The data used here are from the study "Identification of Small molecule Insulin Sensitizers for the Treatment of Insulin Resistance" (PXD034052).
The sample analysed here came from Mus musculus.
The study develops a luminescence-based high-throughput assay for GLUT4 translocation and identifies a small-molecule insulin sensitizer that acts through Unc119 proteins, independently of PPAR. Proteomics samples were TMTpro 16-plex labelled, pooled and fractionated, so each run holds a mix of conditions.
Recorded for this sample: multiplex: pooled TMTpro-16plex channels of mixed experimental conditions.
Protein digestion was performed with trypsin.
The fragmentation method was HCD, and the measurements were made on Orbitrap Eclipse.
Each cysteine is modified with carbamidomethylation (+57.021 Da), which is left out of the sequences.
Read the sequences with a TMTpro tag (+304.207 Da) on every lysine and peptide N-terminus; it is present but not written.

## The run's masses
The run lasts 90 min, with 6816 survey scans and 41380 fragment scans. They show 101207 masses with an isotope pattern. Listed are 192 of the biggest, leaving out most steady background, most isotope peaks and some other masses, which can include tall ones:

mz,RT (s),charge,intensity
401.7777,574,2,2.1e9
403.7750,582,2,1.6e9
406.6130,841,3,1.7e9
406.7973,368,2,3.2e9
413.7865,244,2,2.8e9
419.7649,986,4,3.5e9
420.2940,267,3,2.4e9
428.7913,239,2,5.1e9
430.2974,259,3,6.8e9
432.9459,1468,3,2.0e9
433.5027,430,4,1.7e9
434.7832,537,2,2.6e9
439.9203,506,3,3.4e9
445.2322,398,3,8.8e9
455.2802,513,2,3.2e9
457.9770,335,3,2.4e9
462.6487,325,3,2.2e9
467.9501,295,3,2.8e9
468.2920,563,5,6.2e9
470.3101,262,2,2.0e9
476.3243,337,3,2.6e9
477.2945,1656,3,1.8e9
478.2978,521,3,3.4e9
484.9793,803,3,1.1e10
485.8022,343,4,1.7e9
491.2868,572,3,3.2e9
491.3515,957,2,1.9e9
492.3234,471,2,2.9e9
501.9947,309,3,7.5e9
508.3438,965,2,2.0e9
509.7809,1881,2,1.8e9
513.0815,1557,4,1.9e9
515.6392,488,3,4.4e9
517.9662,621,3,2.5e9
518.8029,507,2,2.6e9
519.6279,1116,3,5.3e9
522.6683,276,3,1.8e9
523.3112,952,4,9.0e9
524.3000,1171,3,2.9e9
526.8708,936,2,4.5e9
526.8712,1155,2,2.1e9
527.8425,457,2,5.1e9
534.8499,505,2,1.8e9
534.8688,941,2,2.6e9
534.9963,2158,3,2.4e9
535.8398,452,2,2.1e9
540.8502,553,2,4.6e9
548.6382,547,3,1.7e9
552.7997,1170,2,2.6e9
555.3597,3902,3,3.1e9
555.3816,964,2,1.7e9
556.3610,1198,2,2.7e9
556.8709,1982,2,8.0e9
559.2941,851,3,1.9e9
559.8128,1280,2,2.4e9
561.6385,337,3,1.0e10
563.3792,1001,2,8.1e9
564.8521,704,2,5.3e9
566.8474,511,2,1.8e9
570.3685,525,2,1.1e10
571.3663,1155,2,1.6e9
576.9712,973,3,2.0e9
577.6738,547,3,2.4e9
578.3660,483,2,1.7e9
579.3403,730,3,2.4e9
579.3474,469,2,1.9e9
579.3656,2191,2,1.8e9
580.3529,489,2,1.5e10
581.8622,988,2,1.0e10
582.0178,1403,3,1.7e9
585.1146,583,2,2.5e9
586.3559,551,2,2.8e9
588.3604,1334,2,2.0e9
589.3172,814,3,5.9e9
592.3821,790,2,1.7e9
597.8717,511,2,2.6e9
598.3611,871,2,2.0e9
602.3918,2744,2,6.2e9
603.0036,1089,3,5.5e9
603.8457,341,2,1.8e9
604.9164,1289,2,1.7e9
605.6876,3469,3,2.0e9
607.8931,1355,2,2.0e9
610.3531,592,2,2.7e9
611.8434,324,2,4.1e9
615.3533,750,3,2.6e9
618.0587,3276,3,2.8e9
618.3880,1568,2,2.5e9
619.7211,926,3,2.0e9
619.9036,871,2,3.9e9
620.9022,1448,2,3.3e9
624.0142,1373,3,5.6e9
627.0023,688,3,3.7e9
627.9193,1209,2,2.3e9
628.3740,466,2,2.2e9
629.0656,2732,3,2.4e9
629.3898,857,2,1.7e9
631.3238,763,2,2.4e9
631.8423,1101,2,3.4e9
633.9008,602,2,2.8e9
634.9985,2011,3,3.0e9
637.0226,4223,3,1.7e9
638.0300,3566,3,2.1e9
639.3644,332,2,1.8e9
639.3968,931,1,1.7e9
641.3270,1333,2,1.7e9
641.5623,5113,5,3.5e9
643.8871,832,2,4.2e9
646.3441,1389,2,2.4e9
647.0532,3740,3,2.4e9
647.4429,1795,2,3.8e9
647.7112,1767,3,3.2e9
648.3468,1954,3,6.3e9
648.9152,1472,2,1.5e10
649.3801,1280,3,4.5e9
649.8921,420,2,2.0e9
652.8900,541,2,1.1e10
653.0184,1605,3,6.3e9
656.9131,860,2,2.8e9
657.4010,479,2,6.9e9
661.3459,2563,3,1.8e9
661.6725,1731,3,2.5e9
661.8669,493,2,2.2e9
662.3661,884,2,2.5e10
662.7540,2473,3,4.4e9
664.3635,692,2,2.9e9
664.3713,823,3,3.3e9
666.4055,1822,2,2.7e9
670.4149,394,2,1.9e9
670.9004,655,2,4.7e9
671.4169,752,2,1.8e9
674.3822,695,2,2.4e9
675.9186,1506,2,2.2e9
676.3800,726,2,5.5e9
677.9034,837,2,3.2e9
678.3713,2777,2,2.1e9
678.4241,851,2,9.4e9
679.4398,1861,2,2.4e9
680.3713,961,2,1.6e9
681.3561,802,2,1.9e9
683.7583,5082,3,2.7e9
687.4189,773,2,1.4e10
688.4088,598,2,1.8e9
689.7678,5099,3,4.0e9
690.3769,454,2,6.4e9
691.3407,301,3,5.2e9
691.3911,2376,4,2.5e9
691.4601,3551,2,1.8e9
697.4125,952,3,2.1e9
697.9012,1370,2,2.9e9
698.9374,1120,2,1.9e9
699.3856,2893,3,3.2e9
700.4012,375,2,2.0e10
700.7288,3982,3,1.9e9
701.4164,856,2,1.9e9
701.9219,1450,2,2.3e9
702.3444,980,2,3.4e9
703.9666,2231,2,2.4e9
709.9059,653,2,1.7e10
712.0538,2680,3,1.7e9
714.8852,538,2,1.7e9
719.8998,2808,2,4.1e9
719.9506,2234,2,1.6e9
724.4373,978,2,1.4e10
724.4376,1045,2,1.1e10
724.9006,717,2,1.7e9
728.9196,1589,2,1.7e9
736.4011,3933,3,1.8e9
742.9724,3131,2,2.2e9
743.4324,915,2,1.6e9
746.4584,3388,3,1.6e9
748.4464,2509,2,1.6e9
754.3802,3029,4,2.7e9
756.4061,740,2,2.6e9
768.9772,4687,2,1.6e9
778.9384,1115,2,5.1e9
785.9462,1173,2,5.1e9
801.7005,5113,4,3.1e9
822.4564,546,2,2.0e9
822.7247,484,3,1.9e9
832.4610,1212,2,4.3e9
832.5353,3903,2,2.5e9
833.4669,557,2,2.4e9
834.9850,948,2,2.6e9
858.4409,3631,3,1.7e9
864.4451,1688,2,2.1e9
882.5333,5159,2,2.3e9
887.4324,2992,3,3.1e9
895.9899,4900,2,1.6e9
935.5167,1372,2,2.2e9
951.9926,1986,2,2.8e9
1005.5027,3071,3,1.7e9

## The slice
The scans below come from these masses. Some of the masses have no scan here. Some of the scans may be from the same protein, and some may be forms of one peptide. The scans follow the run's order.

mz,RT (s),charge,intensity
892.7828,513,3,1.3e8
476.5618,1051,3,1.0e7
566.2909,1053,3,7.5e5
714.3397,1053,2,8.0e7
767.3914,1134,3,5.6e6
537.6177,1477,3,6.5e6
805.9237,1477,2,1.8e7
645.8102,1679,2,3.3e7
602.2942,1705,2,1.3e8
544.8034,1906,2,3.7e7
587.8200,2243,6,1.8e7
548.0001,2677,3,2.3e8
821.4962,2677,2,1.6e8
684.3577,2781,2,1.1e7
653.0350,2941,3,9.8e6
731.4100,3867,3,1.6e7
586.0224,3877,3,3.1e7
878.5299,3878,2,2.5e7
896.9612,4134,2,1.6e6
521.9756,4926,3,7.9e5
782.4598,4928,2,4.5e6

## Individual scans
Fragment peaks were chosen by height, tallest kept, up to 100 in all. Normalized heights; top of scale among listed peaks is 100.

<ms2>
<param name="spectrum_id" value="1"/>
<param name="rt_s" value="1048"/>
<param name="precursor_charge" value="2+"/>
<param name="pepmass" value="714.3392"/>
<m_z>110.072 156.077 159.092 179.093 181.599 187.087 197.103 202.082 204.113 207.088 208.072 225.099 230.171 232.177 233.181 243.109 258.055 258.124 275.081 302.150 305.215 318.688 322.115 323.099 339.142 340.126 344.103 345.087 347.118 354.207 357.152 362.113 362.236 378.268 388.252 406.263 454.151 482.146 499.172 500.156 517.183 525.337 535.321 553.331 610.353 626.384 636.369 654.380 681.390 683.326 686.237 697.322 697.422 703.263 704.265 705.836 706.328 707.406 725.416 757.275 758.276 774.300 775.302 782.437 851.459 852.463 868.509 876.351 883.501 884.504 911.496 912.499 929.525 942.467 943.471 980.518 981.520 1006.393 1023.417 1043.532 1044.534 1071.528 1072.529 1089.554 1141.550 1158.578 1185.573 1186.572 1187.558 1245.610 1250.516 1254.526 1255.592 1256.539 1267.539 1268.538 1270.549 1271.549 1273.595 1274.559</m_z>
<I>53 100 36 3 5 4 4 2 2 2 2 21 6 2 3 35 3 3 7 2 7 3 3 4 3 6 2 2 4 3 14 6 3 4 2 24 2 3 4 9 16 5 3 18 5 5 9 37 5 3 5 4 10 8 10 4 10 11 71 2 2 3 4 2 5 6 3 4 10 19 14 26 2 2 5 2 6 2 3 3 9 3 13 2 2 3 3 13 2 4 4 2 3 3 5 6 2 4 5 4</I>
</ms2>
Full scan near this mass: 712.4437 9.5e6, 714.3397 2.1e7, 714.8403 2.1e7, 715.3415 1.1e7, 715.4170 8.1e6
What each peak is:
m/z 156.077: y1 +H
m/z 243.109: y2 +S
m/z 357.152: y3 +N
m/z 517.183: y4 +C
m/z 703.263: y5 +W
m/z 774.300: y6 +A
m/z 406.263: b1 +T
m/z 553.331: b2 +F
m/z 654.380: b3 +T
m/z 725.416: b4 +A
m/z 911.496: b5 +W
m/z 1071.528: b6 +C
m/z 1185.573: b7 +N
m/z 225.099: y2-H2O
m/z 339.142: y3-H2O
m/z 340.126: y3-NH3
m/z 499.172: y4-H2O
m/z 500.156: y4-NH3
m/z 686.237: y5-NH3
m/z 757.275: y6-NH3
m/z 535.321: b2-H2O
m/z 636.369: b3-H2O
m/z 707.406: b4-H2O
m/z 378.268: a1
m/z 525.337: a2
m/z 626.384: a3
m/z 697.422: a4
m/z 883.501: a5
m/z 1043.532: a6
m/z 202.082: internal NS
m/z 258.124: internal AW
m/z 275.081: internal CN
m/z 344.103: internal CNS-H2O
m/z 347.118: internal WC
m/z 362.113: internal CNS
m/z 110.072: imm. H
m/z 159.092: imm. W
m/z 305.215: tag ion
Candidate peptides: {"TFTAWCNSH": "firm, 99%"}

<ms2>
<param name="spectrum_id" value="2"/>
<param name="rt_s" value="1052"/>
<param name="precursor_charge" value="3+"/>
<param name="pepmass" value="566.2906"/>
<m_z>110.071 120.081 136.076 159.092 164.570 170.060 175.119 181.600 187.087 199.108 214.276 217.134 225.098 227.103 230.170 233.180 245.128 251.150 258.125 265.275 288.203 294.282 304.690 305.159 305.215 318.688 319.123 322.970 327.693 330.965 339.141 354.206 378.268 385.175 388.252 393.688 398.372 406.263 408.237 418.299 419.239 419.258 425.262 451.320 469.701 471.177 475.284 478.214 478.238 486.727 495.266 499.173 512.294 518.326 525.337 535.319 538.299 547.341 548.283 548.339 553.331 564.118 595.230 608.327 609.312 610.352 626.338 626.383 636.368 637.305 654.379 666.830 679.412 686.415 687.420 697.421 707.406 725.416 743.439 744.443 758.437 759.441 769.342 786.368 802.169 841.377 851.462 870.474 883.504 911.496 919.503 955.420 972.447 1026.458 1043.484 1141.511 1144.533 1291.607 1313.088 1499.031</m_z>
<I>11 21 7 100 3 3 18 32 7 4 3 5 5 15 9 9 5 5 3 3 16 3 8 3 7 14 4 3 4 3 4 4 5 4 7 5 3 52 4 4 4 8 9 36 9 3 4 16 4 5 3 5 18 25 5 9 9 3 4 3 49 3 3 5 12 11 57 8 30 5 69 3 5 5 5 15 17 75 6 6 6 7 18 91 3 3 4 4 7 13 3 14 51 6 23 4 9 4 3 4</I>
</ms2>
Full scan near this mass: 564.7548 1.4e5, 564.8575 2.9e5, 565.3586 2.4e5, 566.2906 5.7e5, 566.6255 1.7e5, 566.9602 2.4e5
Relative to scan 1, this peptide measures about 269.19 Da heavier. The two peak together, so the shorter may have broken off the longer in the ion source. Shared peaks include scan 1's b1, b2, b3, b4 and b5. Shifted by that mass: that scan's y1 to 425.262 (y3 here), y2 to 512.294 (y4 here), y3 to 626.338 (y5 here), y4 to 786.368 (y6 here), y5 to 972.447 (y7 here).
What each peak is:
m/z 175.119: y1 +R
m/z 288.203: y2 +L
m/z 425.262: y3 +H
m/z 512.294: y4 +S
m/z 626.338: y5 +N
m/z 786.368: y6 +C
m/z 393.688: y6^2+
m/z 972.447: y7 +W
m/z 486.727: y7^2+
m/z 1043.484: y8 +A
m/z 1144.533: y9 +T
m/z 1291.607: y10 +F
m/z 406.263: b1 +T
m/z 553.331: b2 +F
m/z 654.379: b3 +T
m/z 725.416: b4 +A
m/z 911.496: b5 +W
m/z 408.237: y3-NH3
m/z 495.266: y4-NH3
m/z 608.327: y5-H2O
m/z 609.312: y5-NH3
m/z 305.159: y5-NH3^2+
m/z 769.342: y6-NH3
m/z 385.175: y6-NH3^2+
m/z 955.420: y7-NH3
m/z 478.214: y7-NH3^2+
m/z 1026.458: y8-NH3
m/z 637.305: y10-H2O^2+
m/z 535.319: b2-H2O
m/z 636.368: b3-H2O
m/z 707.406: b4-H2O
m/z 378.268: a1
m/z 525.337: a2
m/z 626.383: a3
m/z 697.421: a4
m/z 883.504: a5
m/z 225.098: internal SH
m/z 251.150: internal HL
m/z 258.125: internal AW
m/z 339.141: internal NSH
m/z 499.173: internal CNSH
m/z 110.071: imm. H
m/z 120.081: imm. F
m/z 159.092: imm. W
m/z 305.215: tag ion
Candidate peptides: {"TFTAWCNSHLR": "firm, 99%"}

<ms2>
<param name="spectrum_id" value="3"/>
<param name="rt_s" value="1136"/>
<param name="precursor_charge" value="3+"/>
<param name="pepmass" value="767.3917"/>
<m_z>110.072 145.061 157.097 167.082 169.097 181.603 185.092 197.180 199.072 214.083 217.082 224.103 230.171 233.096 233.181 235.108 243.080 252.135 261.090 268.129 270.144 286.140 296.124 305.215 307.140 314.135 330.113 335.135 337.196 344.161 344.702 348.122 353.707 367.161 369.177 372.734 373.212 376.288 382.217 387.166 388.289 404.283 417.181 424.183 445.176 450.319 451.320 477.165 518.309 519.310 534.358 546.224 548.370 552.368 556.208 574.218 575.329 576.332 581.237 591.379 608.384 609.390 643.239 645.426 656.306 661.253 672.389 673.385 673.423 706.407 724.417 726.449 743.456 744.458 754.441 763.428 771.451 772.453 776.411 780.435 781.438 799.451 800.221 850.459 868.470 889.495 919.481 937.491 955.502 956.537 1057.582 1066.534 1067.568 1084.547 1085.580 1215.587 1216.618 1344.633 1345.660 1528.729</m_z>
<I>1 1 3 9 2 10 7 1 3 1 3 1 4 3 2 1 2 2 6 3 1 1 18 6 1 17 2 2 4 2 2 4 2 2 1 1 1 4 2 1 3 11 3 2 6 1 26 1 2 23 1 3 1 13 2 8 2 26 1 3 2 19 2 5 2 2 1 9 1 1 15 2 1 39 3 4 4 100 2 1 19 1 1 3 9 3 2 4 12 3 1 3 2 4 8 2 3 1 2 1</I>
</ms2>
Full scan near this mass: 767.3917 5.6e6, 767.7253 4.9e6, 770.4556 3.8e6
What each peak is:
m/z 451.320: y1 +K
m/z 552.368: y2 +T
m/z 609.390: y3 +G
m/z 724.417: y4 +N[Deamidated]
m/z 781.438: y5 +G
m/z 868.470: y6 +S
m/z 955.502: y7 +S
m/z 1084.547: y8 +E
m/z 1215.587: y9 +M
m/z 1344.633: y10 +E
m/z 404.283: b1 +V
m/z 519.310: b2 +D
m/z 576.332: b3 +G
m/z 673.385: b4 +P
m/z 772.453: b5 +V
m/z 956.537: b7 +PS
m/z 1085.580: b8 +E
m/z 1216.618: b9 +M
m/z 1345.660: b10 +E
m/z 534.358: y2-H2O
m/z 591.379: y3-H2O
m/z 706.407: y4-H2O
m/z 353.707: y4-H2O^2+
m/z 763.428: y5-H2O
m/z 382.217: y5-H2O^2+
m/z 850.459: y6-H2O
m/z 937.491: y7-H2O
m/z 1066.534: y8-H2O
m/z 754.441: b5-H2O
m/z 1067.568: b8-H2O
m/z 376.288: a1
m/z 744.458: a5
m/z 1057.582: a8
m/z 145.061: internal SG
m/z 157.097: internal PS-CO
m/z 167.082: internal PS-H2O
m/z 185.092: internal PS
m/z 199.072: internal SE-H2O
m/z 217.082: internal SE
m/z 233.096: internal EM-CO
m/z 243.080: internal EM-H2O
m/z 261.090: internal EM
m/z 296.124: internal PSE-H2O
m/z 314.135: internal PSE
m/z 330.113: internal SEM-H2O
m/z 348.122: internal SEM
m/z 369.177: internal DGPV
m/z 445.176: internal PSEM
m/z 477.165: internal SEME
m/z 574.218: internal PSEME
m/z 661.253: internal PSEMES
m/z 305.215: tag ion
Candidate peptides: {"VDGPVPSEMESSGN[Deamidated]GTK": "firm, 99%"}

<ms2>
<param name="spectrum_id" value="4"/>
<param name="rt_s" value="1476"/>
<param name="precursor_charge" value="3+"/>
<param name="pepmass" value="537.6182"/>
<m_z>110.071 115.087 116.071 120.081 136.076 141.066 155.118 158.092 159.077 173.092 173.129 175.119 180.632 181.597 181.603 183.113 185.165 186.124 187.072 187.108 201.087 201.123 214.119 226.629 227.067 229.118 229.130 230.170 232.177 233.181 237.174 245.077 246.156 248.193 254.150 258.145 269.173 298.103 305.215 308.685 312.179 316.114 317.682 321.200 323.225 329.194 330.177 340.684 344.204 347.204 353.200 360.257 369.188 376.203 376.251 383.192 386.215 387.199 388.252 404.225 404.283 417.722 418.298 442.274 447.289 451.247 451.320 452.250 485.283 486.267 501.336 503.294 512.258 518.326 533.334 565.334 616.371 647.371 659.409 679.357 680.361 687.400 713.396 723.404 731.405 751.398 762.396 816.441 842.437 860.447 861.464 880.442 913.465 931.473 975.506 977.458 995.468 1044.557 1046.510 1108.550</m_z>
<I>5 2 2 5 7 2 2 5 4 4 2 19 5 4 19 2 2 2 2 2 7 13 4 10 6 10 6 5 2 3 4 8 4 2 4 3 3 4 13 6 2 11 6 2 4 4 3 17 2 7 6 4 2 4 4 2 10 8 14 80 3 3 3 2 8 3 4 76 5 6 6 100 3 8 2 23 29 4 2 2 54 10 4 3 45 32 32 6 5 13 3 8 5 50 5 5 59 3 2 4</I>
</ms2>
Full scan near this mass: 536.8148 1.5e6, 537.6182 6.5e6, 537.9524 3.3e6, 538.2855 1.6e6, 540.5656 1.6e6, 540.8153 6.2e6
What each peak is:
m/z 175.119: y1 +R
m/z 246.156: y2 +A
m/z 347.204: y3 +T
m/z 404.225: y4 +G
m/z 503.294: y5 +V
m/z 731.405: y7 +DI
m/z 860.447: y8 +E
m/z 1046.510: y10 +DA
m/z 452.250: b1 +M[Oxidation]
m/z 565.334: b2 +L
m/z 680.361: b3 +D
m/z 751.398: b4 +A
m/z 880.442: b5 +E
m/z 995.468: b6 +D
m/z 1108.550: b7 +I
m/z 158.092: y1-NH3
m/z 229.130: y2-NH3
m/z 329.194: y3-H2O
m/z 330.177: y3-NH3
m/z 386.215: y4-H2O
m/z 387.199: y4-NH3
m/z 485.283: y5-H2O
m/z 486.267: y5-NH3
m/z 713.396: y7-H2O
m/z 842.437: y8-H2O
m/z 501.336: b2-CH4SO
m/z 687.400: b4-CH4SO
m/z 816.441: b5-CH4SO
m/z 931.473: b6-CH4SO
m/z 977.458: b6-H2O
m/z 1044.557: b7-CH4SO
m/z 723.404: a4
m/z 141.066: internal GT-H2O
m/z 159.077: internal GT
m/z 173.092: internal TA
m/z 187.072: internal DA
m/z 201.087: internal AE
m/z 201.123: internal LD-CO
m/z 227.067: internal ED-H2O
m/z 229.118: internal LD
m/z 245.077: internal ED
m/z 258.145: internal VGT
m/z 298.103: internal DAE-H2O
m/z 316.114: internal DAE
m/z 305.215: tag ion
Candidate peptides: {"M[Oxidation]LDAEDIVGTAR": "firm, 99%"}

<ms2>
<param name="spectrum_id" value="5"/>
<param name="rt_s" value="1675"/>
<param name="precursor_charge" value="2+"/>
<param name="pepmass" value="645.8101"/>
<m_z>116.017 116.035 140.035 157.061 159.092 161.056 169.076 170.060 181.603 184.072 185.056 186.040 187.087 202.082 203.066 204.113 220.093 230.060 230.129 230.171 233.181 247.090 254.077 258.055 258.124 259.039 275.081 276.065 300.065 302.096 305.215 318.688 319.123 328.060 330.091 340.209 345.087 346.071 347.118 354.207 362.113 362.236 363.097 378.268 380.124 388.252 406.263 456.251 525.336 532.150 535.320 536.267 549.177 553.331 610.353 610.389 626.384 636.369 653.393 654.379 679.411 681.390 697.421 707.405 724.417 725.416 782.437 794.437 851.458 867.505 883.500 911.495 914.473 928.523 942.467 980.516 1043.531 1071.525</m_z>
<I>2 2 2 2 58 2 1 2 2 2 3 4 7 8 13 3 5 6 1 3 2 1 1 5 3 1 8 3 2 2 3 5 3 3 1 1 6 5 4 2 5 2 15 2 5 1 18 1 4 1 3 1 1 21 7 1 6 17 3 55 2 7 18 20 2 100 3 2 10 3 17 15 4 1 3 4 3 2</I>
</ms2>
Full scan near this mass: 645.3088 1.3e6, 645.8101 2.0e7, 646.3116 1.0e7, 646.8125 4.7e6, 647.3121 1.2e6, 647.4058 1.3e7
Compared with scan 1, this peptide measures about 137.06 Da lighter. Recurring here: scan 1's b1, b2, b3, b4, b5 and b6. Shifted by that mass: scan 1's y3 to 220.093 (y2 here), y4 to 380.124 (y3 here).
What each peak is:
m/z 220.093: y2 +NS
m/z 380.124: y3 +C
m/z 406.263: b1 +T
m/z 553.331: b2 +F
m/z 654.379: b3 +T
m/z 725.416: b4 +A
m/z 911.495: b5 +W
m/z 1071.525: b6 +C
m/z 202.082: y2-H2O
m/z 203.066: y2-NH3
m/z 362.113: y3-H2O
m/z 363.097: y3-NH3
m/z 549.177: y4-NH3
m/z 535.320: b2-H2O
m/z 636.369: b3-H2O
m/z 707.405: b4-H2O
m/z 378.268: a1
m/z 525.336: a2
m/z 626.384: a3
m/z 697.421: a4
m/z 883.500: a5
m/z 1043.531: a6
m/z 230.129: internal AW-CO
m/z 258.124: internal AW
m/z 275.081: internal CN
m/z 319.123: internal WC-CO
m/z 347.118: internal WC
m/z 159.092: imm. W
m/z 305.215: tag ion
Candidate peptides: {"TFTAWCNS": "firm, 99%"}

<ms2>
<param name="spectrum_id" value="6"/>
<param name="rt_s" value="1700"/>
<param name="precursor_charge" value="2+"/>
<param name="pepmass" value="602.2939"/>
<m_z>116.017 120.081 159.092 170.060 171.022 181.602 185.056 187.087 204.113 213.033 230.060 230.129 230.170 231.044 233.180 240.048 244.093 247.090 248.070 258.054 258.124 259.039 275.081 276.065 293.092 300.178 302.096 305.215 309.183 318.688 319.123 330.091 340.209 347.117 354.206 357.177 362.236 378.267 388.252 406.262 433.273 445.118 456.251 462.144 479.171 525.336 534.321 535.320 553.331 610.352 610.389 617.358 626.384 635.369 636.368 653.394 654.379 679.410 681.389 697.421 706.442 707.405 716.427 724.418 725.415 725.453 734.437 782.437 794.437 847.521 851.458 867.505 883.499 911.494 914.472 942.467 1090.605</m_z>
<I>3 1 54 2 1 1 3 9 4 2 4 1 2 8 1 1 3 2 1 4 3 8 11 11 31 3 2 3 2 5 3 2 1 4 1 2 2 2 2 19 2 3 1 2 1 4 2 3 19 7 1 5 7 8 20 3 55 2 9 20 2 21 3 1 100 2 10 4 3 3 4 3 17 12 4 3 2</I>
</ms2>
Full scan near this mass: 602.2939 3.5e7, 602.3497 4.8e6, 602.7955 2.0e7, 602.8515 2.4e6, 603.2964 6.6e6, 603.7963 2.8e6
Compared with scan 5, this peptide measures about 87.03 Da lighter. Recurring here: scan 5's b1, b2, b3, b4 and b5. Moved by the same mass: that scan's y3 to 293.092 (y2 here).
What each peak is:
m/z 293.092: y2 +CN
m/z 479.171: y3 +W
m/z 406.262: b1 +T
m/z 553.331: b2 +F
m/z 654.379: b3 +T
m/z 725.415: b4 +A
m/z 911.494: b5 +W
m/z 275.081: y2-H2O
m/z 276.065: y2-NH3
m/z 462.144: y3-NH3
m/z 535.320: b2-H2O
m/z 636.368: b3-H2O
m/z 707.405: b4-H2O
m/z 378.267: a1
m/z 525.336: a2
m/z 626.384: a3
m/z 697.421: a4
m/z 883.499: a5
m/z 230.129: internal AW-CO
m/z 258.124: internal AW
m/z 319.123: internal WC-CO
m/z 347.117: internal WC
m/z 120.081: imm. F
m/z 159.092: imm. W
m/z 305.215: tag ion
Candidate peptides: {"TFTAWCN": "good, 95%"}

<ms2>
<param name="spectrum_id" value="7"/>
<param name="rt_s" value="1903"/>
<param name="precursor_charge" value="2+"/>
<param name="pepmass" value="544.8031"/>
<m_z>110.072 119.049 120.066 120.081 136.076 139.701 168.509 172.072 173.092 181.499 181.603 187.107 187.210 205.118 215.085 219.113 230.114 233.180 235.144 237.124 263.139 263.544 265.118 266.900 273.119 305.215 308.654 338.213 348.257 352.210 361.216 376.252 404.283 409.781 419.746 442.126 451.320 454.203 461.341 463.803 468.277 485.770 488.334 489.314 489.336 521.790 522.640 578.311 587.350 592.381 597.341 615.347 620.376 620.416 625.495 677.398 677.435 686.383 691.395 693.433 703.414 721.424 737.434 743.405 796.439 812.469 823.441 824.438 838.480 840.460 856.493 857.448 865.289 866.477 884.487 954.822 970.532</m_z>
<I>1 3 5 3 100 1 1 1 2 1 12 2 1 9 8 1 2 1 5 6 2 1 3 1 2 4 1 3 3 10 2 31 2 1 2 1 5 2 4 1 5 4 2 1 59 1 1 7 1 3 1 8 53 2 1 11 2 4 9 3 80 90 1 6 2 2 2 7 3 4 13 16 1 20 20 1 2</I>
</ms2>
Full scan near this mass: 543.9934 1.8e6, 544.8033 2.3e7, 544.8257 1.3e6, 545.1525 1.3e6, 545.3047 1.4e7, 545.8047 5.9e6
What each peak is:
m/z 205.118: y2 +VS
m/z 376.252: b1 +A
m/z 489.336: b2 +I
m/z 620.376: b3 +M
m/z 721.424: b4 +T
m/z 884.487: b5 +Y
m/z 187.107: y2-H2O
m/z 703.414: b4-H2O
m/z 866.477: b5-H2O
m/z 348.257: a1
m/z 461.341: a2
m/z 592.381: a3
m/z 693.433: a4
m/z 856.493: a5
m/z 235.144: internal YV-CO
m/z 237.124: internal TY-CO
m/z 263.139: internal YV
m/z 265.118: internal TY
m/z 136.076: imm. Y
m/z 305.215: tag ion
Candidate peptides: {"AIMTYVS": "good, 90%"}

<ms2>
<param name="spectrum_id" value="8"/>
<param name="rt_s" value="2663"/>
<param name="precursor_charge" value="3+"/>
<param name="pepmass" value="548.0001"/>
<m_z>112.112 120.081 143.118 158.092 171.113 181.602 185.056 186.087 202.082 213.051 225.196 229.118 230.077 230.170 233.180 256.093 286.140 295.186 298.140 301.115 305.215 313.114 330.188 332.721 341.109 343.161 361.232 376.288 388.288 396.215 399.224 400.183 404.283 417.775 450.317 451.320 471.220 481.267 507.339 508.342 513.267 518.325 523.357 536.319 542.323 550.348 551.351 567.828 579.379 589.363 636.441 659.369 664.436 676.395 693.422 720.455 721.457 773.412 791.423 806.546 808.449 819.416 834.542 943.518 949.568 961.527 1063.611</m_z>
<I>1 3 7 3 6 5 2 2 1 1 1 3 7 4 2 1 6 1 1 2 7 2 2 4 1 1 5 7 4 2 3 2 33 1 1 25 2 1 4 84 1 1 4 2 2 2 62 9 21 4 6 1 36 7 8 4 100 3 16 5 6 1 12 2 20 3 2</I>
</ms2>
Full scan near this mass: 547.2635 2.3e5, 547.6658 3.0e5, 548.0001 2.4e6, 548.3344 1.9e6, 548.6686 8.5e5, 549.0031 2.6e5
What each peak is:
m/z 451.320: y1 +K
m/z 508.342: y2 +G
m/z 579.379: y3 +A
m/z 693.422: y4 +N
m/z 808.449: y5 +D
m/z 404.283: b1 +V
m/z 551.351: b2 +F
m/z 664.436: b3 +L
m/z 721.457: b4 +G
m/z 834.542: b5 +L
m/z 949.568: b6 +D
m/z 1063.611: b7 +N
m/z 676.395: y4-NH3
m/z 791.423: y5-NH3
m/z 396.215: y5-NH3^2+
m/z 961.527: y7-NH3
m/z 481.267: y7-NH3^2+
m/z 376.288: a1
m/z 523.357: a2
m/z 636.441: a3
m/z 806.546: a5
m/z 542.323: precursor-NH3^3+
m/z 143.118: internal LG-CO
m/z 158.092: internal NA-CO
m/z 171.113: internal LG
m/z 186.087: internal NA
m/z 202.082: internal DN-CO
m/z 229.118: internal LD
m/z 230.077: internal DN
m/z 286.140: internal GLD
m/z 301.115: internal DNA
m/z 343.161: internal LDN
m/z 399.224: internal LGLD
m/z 400.183: internal GLDN
m/z 120.081: imm. F
m/z 305.215: tag ion
Candidate peptides: {"VFLGLDNAGK": "firm, 99%"}

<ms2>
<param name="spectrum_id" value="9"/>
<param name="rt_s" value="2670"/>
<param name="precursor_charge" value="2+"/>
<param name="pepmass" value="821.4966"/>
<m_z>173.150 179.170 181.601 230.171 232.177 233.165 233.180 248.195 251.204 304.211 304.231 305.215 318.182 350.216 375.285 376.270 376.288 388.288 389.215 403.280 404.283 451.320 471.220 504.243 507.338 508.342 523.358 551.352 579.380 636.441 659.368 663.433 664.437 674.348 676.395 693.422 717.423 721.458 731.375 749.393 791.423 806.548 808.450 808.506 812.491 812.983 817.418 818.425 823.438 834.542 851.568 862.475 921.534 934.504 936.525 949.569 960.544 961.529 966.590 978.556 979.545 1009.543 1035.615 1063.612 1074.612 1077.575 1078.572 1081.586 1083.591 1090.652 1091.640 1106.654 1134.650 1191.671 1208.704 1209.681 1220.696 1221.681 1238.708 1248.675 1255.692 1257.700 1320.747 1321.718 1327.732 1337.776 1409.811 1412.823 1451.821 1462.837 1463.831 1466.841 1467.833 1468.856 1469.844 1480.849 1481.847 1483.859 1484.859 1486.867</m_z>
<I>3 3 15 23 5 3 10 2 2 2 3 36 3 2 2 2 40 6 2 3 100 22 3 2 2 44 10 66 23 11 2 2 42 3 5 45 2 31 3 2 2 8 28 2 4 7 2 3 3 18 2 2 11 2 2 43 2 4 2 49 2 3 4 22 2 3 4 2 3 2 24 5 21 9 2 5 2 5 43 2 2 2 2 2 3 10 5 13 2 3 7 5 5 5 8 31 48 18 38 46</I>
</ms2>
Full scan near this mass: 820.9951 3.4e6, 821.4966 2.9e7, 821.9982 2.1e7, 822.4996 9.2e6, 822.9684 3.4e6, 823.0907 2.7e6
The same neutral mass as scan 8, at another charge and at about the same time. Shared peaks include that scan's b5, b6, b7, y1, y2, y3, y4 and y5.
What each peak is:
m/z 451.320: y1 +K
m/z 508.342: y2 +G
m/z 579.380: y3 +A
m/z 693.422: y4 +N
m/z 808.450: y5 +D
m/z 921.534: y6 +L
m/z 978.556: y7 +G
m/z 1091.640: y8 +L
m/z 1238.708: y9 +F
m/z 404.283: b1 +V
m/z 551.352: b2 +F
m/z 664.437: b3 +L
m/z 721.458: b4 +G
m/z 834.542: b5 +L
m/z 949.569: b6 +D
m/z 1063.612: b7 +N
m/z 1134.650: b8 +A
m/z 1191.671: b9 +G
m/z 676.395: y4-NH3
m/z 791.423: y5-NH3
m/z 960.544: y7-H2O
m/z 961.529: y7-NH3
m/z 1074.612: y8-NH3
m/z 1220.696: y9-H2O
m/z 1221.681: y9-NH3
m/z 376.288: a1
m/z 523.358: a2
m/z 636.441: a3
m/z 806.548: a5
m/z 1035.615: a7
m/z 1106.654: a8
m/z 812.491: precursor-H2O^2+
m/z 812.983: precursor-NH3^2+
m/z 318.182: internal FLG
m/z 305.215: tag ion
Candidate peptides: {"VFLGLDNAGK": "firm, 99%"}

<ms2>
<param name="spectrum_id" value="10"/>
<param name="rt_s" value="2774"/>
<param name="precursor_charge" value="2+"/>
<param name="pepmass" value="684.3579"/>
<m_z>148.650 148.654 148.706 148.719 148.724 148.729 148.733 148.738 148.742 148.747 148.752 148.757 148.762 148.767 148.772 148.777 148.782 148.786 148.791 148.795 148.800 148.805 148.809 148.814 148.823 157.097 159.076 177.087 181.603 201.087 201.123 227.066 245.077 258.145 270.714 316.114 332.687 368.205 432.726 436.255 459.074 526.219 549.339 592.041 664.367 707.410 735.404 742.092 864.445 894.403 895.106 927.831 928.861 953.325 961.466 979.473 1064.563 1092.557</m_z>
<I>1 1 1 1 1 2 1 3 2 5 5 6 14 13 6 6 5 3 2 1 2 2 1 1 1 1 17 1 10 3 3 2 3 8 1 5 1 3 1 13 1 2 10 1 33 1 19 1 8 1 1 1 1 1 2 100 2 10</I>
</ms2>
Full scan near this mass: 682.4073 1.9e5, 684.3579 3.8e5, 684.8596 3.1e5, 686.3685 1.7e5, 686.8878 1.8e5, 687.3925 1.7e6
What each peak is:
m/z 177.087: y2 +GT
m/z 436.255: b1 +M
m/z 549.339: b2 +L
m/z 664.367: b3 +D
m/z 735.404: b4 +A
m/z 864.445: b5 +E
m/z 979.473: b6 +D
m/z 1092.557: b7 +I
m/z 159.076: y2-H2O
m/z 258.145: y3-H2O
m/z 961.466: b6-H2O
m/z 707.410: a4
m/z 1064.563: a7
m/z 157.097: internal VG
m/z 201.087: internal AE
m/z 227.066: internal ED-H2O
m/z 245.077: internal ED
m/z 316.114: internal DAE
Candidate peptides: {"MLDAEDIVGT": "firm, 99%"}

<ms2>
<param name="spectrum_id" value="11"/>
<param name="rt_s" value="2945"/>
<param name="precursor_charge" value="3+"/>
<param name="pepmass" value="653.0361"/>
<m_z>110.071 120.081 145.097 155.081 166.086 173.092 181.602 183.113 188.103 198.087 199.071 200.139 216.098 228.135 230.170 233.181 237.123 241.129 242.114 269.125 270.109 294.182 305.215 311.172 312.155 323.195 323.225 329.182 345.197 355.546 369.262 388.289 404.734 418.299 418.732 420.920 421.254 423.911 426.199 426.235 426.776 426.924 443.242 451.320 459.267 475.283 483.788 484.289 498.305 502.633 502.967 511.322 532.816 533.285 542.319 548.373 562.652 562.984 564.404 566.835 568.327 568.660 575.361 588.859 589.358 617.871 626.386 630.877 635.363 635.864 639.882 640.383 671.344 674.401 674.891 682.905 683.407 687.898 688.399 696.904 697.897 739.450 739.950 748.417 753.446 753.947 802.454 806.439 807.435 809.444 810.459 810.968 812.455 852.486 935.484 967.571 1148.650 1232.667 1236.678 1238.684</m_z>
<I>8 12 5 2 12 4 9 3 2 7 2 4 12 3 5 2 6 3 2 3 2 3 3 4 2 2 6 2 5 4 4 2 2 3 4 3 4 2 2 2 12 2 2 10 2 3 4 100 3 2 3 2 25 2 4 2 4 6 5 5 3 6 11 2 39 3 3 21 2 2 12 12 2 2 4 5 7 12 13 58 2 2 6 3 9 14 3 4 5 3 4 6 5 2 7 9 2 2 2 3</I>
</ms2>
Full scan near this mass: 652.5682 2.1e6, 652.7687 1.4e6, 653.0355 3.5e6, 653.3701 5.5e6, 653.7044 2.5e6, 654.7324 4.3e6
What each peak is:
m/z 166.086: y1 +F
m/z 237.123: y2 +A
m/z 369.262: b1^2+ +K
m/z 426.776: b2^2+ +D
m/z 967.571: b3 +D
m/z 484.289: b3^2+
m/z 532.816: b4^2+ +P
m/z 589.358: b5^2+ +L
m/z 639.882: b6^2+ +T
m/z 696.904: b7^2+ +N
m/z 753.446: b8^2+ +L
m/z 475.283: b3-H2O^2+
m/z 630.877: b6-H2O^2+
m/z 687.898: b7-H2O^2+
m/z 145.097: internal TA-CO
m/z 155.081: internal TA-H2O
m/z 173.092: internal TA
m/z 188.103: internal TN-CO
m/z 198.087: internal TN-H2O
m/z 200.139: internal NL-CO
m/z 216.098: internal TN
m/z 228.135: internal NL
m/z 311.172: internal LTN-H2O
m/z 329.182: internal LTN
m/z 426.235: internal PLTN
m/z 120.081: imm. F
m/z 305.215: tag ion
m/z 640.383: b6^2+ M+1
m/z 688.399: b7-H2O^2+ M+1
m/z 753.947: b8^2+ M+1
Candidate peptides: {"KDDPLTNLNTAF": "firm, 99%"}

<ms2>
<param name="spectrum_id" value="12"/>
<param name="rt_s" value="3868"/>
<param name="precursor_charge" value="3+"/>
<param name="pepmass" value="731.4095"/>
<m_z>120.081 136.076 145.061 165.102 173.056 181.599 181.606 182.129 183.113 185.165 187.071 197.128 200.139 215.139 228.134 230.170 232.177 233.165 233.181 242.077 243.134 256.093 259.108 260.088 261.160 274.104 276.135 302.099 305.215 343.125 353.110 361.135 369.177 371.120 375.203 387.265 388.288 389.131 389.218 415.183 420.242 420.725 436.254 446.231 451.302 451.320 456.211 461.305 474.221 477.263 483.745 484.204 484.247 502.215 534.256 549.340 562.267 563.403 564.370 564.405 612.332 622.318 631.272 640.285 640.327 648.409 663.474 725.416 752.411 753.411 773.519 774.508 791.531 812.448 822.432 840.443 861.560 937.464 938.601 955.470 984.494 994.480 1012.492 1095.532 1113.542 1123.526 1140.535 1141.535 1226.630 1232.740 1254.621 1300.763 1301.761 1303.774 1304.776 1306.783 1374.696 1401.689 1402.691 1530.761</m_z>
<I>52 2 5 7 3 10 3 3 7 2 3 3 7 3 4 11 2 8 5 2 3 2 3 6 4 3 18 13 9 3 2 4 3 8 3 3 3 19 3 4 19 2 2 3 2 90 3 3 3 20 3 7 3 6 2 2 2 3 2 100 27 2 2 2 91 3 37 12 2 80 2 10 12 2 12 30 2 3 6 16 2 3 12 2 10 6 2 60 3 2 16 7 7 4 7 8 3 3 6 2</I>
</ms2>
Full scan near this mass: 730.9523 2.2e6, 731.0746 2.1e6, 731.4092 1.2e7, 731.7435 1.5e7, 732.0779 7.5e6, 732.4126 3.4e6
What each peak is:
m/z 451.320: y1 +K
m/z 564.405: y2 +L
m/z 663.474: y3 +V
m/z 791.531: y4 +Q
m/z 938.601: y5 +F
m/z 420.242: b1 +D
m/z 477.263: b2 +G
m/z 640.327: b3 +Y
m/z 753.411: b4 +I
m/z 840.443: b5 +S
m/z 955.470: b6 +N[Deamidated]
m/z 1012.492: b7 +G
m/z 1141.535: b8 +E
m/z 1254.621: b9 +L
m/z 1401.689: b10 +F
m/z 773.519: y4-H2O
m/z 774.508: y4-NH3
m/z 622.318: b3-H2O
m/z 822.432: b5-H2O
m/z 937.464: b6-H2O
m/z 994.480: b7-H2O
m/z 1123.526: b8-H2O
m/z 612.332: a3
m/z 725.416: a4
m/z 812.448: a5
m/z 984.494: a7
m/z 1113.542: a8
m/z 1226.630: a9
m/z 145.061: internal N[Deamidated]G-CO
m/z 173.056: internal N[Deamidated]G
m/z 187.071: internal GE
m/z 200.139: internal QV-CO
m/z 215.139: internal EL-CO
m/z 228.134: internal QV
m/z 233.165: internal LF-CO
m/z 242.077: internal SN[Deamidated]G-H2O
m/z 243.134: internal EL
m/z 260.088: internal SN[Deamidated]G
m/z 261.160: internal LF
m/z 276.135: internal FQ
m/z 302.099: internal N[Deamidated]GE
m/z 375.203: internal FQV
m/z 389.131: internal SN[Deamidated]GE
m/z 389.218: internal LFQ
m/z 415.183: internal N[Deamidated]GEL
m/z 120.081: imm. F
m/z 136.076: imm. Y
m/z 305.215: tag ion
Candidate peptides: {"DGYISN[Deamidated]GELFQVLK": "firm, 99%"}

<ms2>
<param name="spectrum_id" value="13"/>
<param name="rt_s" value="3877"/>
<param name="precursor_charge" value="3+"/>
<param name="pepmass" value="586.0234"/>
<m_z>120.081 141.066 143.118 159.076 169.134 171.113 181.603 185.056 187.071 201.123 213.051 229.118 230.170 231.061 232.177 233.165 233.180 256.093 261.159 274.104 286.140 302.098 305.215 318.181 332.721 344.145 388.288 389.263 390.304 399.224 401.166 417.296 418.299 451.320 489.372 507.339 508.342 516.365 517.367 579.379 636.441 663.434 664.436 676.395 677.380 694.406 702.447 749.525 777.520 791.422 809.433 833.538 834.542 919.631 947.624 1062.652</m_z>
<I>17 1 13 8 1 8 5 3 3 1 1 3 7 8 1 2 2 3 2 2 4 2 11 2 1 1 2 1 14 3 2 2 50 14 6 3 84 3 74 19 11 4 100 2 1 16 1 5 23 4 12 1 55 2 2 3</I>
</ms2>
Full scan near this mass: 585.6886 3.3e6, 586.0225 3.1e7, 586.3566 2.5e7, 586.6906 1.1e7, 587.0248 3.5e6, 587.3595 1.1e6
Relative to scan 9, the neutral mass is about 114.07 Da heavier. The peaks in common include that scan's y1, y2 and y3.
What each peak is:
m/z 451.320: y1 +K
m/z 508.342: y2 +G
m/z 579.379: y3 +A
m/z 694.406: y4 +N[Deamidated]
m/z 809.433: y5 +D
m/z 418.299: b1 +L
m/z 517.367: b2 +V
m/z 664.436: b3 +F
m/z 777.520: b4 +L
m/z 834.542: b5 +G
m/z 947.624: b6 +L
m/z 1062.652: b7 +D
m/z 676.395: y4-H2O
m/z 677.380: y4-NH3
m/z 791.422: y5-H2O
m/z 390.304: a1
m/z 489.372: a2
m/z 636.441: a3
m/z 749.525: a4
m/z 919.631: a6
m/z 143.118: internal LG-CO
m/z 159.076: internal N[Deamidated]A-CO
m/z 171.113: internal LG
m/z 187.071: internal N[Deamidated]A
m/z 201.123: internal LD-CO
m/z 229.118: internal LD
m/z 231.061: internal DN[Deamidated]
m/z 233.165: internal FL-CO
m/z 261.159: internal FL
m/z 286.140: internal GLD
m/z 302.098: internal DN[Deamidated]A
m/z 318.181: internal FLG
m/z 344.145: internal LDN[Deamidated]
m/z 399.224: internal LGLD
m/z 401.166: internal GLDN[Deamidated]
m/z 120.081: imm. F
m/z 305.215: tag ion
Candidate peptides: {"LVFLGLDN[Deamidated]AGK": "firm, 99%"}

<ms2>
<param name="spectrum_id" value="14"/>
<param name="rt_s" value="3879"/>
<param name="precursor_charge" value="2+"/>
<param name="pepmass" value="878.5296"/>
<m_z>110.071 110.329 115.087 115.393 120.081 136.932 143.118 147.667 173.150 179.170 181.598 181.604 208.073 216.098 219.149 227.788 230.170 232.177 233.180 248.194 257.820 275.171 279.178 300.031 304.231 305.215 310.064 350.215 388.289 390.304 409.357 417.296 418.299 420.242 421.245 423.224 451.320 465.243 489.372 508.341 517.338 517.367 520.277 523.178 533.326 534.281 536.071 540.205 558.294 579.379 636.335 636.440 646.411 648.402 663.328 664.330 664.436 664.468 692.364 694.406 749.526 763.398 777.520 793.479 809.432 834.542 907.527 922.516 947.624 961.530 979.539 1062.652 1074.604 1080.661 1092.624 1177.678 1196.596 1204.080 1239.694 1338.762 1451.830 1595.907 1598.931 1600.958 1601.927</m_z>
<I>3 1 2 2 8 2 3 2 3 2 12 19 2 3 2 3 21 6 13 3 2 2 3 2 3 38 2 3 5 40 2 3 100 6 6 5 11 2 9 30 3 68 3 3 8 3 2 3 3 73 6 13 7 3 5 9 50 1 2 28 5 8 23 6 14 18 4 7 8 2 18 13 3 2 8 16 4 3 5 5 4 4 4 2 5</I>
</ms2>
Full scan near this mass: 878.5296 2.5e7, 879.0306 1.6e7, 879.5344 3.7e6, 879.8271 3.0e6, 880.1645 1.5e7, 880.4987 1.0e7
The same neutral mass as scan 13, in a different charge state and at about the same time. Shared peaks include that scan's b5, b6, b7, y1, y2, y3, y4 and y5.
What each peak is:
m/z 451.320: y1 +K
m/z 508.341: y2 +G
m/z 579.379: y3 +A
m/z 694.406: y4 +N[Deamidated]
m/z 809.432: y5 +D
m/z 922.516: y6 +L
m/z 979.539: y7 +G
m/z 1092.624: y8 +L
m/z 1239.694: y9 +F
m/z 1338.762: y10 +V
m/z 418.299: b1 +L
m/z 517.367: b2 +V
m/z 664.436: b3 +F
m/z 777.520: b4 +L
m/z 834.542: b5 +G
m/z 947.624: b6 +L
m/z 1062.652: b7 +D
m/z 1177.678: b8 +N[Deamidated]
m/z 961.530: y7-H2O
m/z 1074.604: y8-H2O
m/z 390.304: a1
m/z 489.372: a2
m/z 636.440: a3
m/z 749.526: a4
m/z 120.081: imm. F
m/z 305.215: tag ion
Candidate peptides: {"LVFLGLDN[Deamidated]AGK": "firm, 99%"}

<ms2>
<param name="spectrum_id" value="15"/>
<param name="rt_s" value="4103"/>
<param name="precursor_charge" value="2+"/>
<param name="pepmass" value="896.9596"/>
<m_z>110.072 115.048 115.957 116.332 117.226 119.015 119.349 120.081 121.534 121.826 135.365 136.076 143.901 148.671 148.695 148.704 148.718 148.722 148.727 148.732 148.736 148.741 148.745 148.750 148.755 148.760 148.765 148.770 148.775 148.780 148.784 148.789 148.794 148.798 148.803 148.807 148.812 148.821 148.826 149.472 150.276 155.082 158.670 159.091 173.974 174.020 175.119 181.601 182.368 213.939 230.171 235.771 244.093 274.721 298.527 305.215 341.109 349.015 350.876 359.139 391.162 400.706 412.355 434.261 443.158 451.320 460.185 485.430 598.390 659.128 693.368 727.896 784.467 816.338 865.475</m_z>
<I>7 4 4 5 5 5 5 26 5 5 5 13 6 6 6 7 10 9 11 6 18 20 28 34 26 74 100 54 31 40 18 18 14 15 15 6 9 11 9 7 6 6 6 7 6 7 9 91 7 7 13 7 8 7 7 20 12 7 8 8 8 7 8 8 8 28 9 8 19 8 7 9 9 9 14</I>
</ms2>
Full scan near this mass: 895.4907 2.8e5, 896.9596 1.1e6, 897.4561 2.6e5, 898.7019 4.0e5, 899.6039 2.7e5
What each peak is: -
Candidate peptides: unknown

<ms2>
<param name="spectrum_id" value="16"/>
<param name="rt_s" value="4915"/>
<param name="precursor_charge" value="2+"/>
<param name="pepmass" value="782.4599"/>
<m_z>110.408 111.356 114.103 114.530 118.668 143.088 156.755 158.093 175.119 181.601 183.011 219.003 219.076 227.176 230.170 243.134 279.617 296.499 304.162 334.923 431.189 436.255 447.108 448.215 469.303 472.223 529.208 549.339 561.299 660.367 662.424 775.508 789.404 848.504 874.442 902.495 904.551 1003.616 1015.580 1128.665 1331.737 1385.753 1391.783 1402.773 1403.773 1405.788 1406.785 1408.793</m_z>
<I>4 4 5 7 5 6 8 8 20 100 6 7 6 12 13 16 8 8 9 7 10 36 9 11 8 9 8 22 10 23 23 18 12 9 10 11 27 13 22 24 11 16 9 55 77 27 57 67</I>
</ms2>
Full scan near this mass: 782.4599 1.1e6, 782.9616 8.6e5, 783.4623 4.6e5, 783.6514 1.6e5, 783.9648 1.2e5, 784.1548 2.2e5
What each peak is:
m/z 175.119: y1 +R
m/z 304.162: y2 +E
m/z 448.215: y4 +SG
m/z 561.299: y5 +I
m/z 660.367: y6 +V
m/z 789.404: y7 +E
m/z 902.495: y8 +L
m/z 1015.580: y9 +L
m/z 1128.665: y10 +L
m/z 436.255: b1 +M
m/z 549.339: b2 +L
m/z 662.424: b3 +L
m/z 775.508: b4 +L
m/z 904.551: b5 +E
m/z 1003.616: b6 +V
m/z 158.093: y1-NH3
m/z 431.189: y4-NH3
m/z 469.303: internal LLLE
Candidate peptides: {"MLLLEVISGER": "firm, 99%"}

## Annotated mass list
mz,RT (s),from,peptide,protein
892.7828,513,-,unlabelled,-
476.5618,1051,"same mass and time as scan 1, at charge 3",TFTAWCNSH,Actn1 (or a close relative)
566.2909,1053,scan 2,TFTAWCNSHLR,Actn1 (or a close relative)
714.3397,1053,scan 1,TFTAWCNSH,Actn1 (or a close relative)
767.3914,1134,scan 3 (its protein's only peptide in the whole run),VDGPVPSEMESSGN[Deamidated]GTK,Mia2 (rests on one peptide)
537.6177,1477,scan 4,M[Oxidation]LDAEDIVGTAR,Actn1
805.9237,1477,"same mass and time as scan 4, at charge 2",M[Oxidation]LDAEDIVGTAR,Actn1
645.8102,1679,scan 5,TFTAWCNS,Actn1 (or a close relative)
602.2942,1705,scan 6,TFTAWCN,Actn1 (or a close relative)
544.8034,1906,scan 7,AIMTYVS,Actn1 (or a close relative)
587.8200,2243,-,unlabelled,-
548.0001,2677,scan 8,VFLGLDNAGK,Sar1a (or a close relative)
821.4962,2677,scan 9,VFLGLDNAGK,Sar1a (or a close relative)
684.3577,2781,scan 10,MLDAEDIVGT,Actn1
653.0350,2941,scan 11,KDDPLTNLNTAF,Actn1
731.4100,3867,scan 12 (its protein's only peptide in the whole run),DGYISN[Deamidated]GELFQVLK,Ppp3r1 (rests on one peptide)
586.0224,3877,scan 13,LVFLGLDN[Deamidated]AGK,Sar1a (or a close relative)
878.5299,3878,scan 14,LVFLGLDN[Deamidated]AGK,Sar1a (or a close relative)
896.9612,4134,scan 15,unlabelled,-
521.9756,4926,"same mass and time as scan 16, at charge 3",MLLLEVISGER,Actn1 (or a close relative)
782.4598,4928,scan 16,MLLLEVISGER,Actn1 (or a close relative)

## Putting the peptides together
- Scans 1, 2, 4, 5, 6, 7, 10, 11 and 16: 9 peptides of Alpha-actinin-1 (Actn1, Q7TPR4). These scans cover residues 36-46, 66-76, 198-209, 221-232 and 237-243 of its 892 residues. 6 of the peptides could also come from a close relative.
- Scans 8, 9, 13 and 14: 2 peptides of Small COPII coat GTPase SAR1A (Sar1a, P36536). These scans cover residues 28-38 of its 198 residues. Each could also come from a close relative.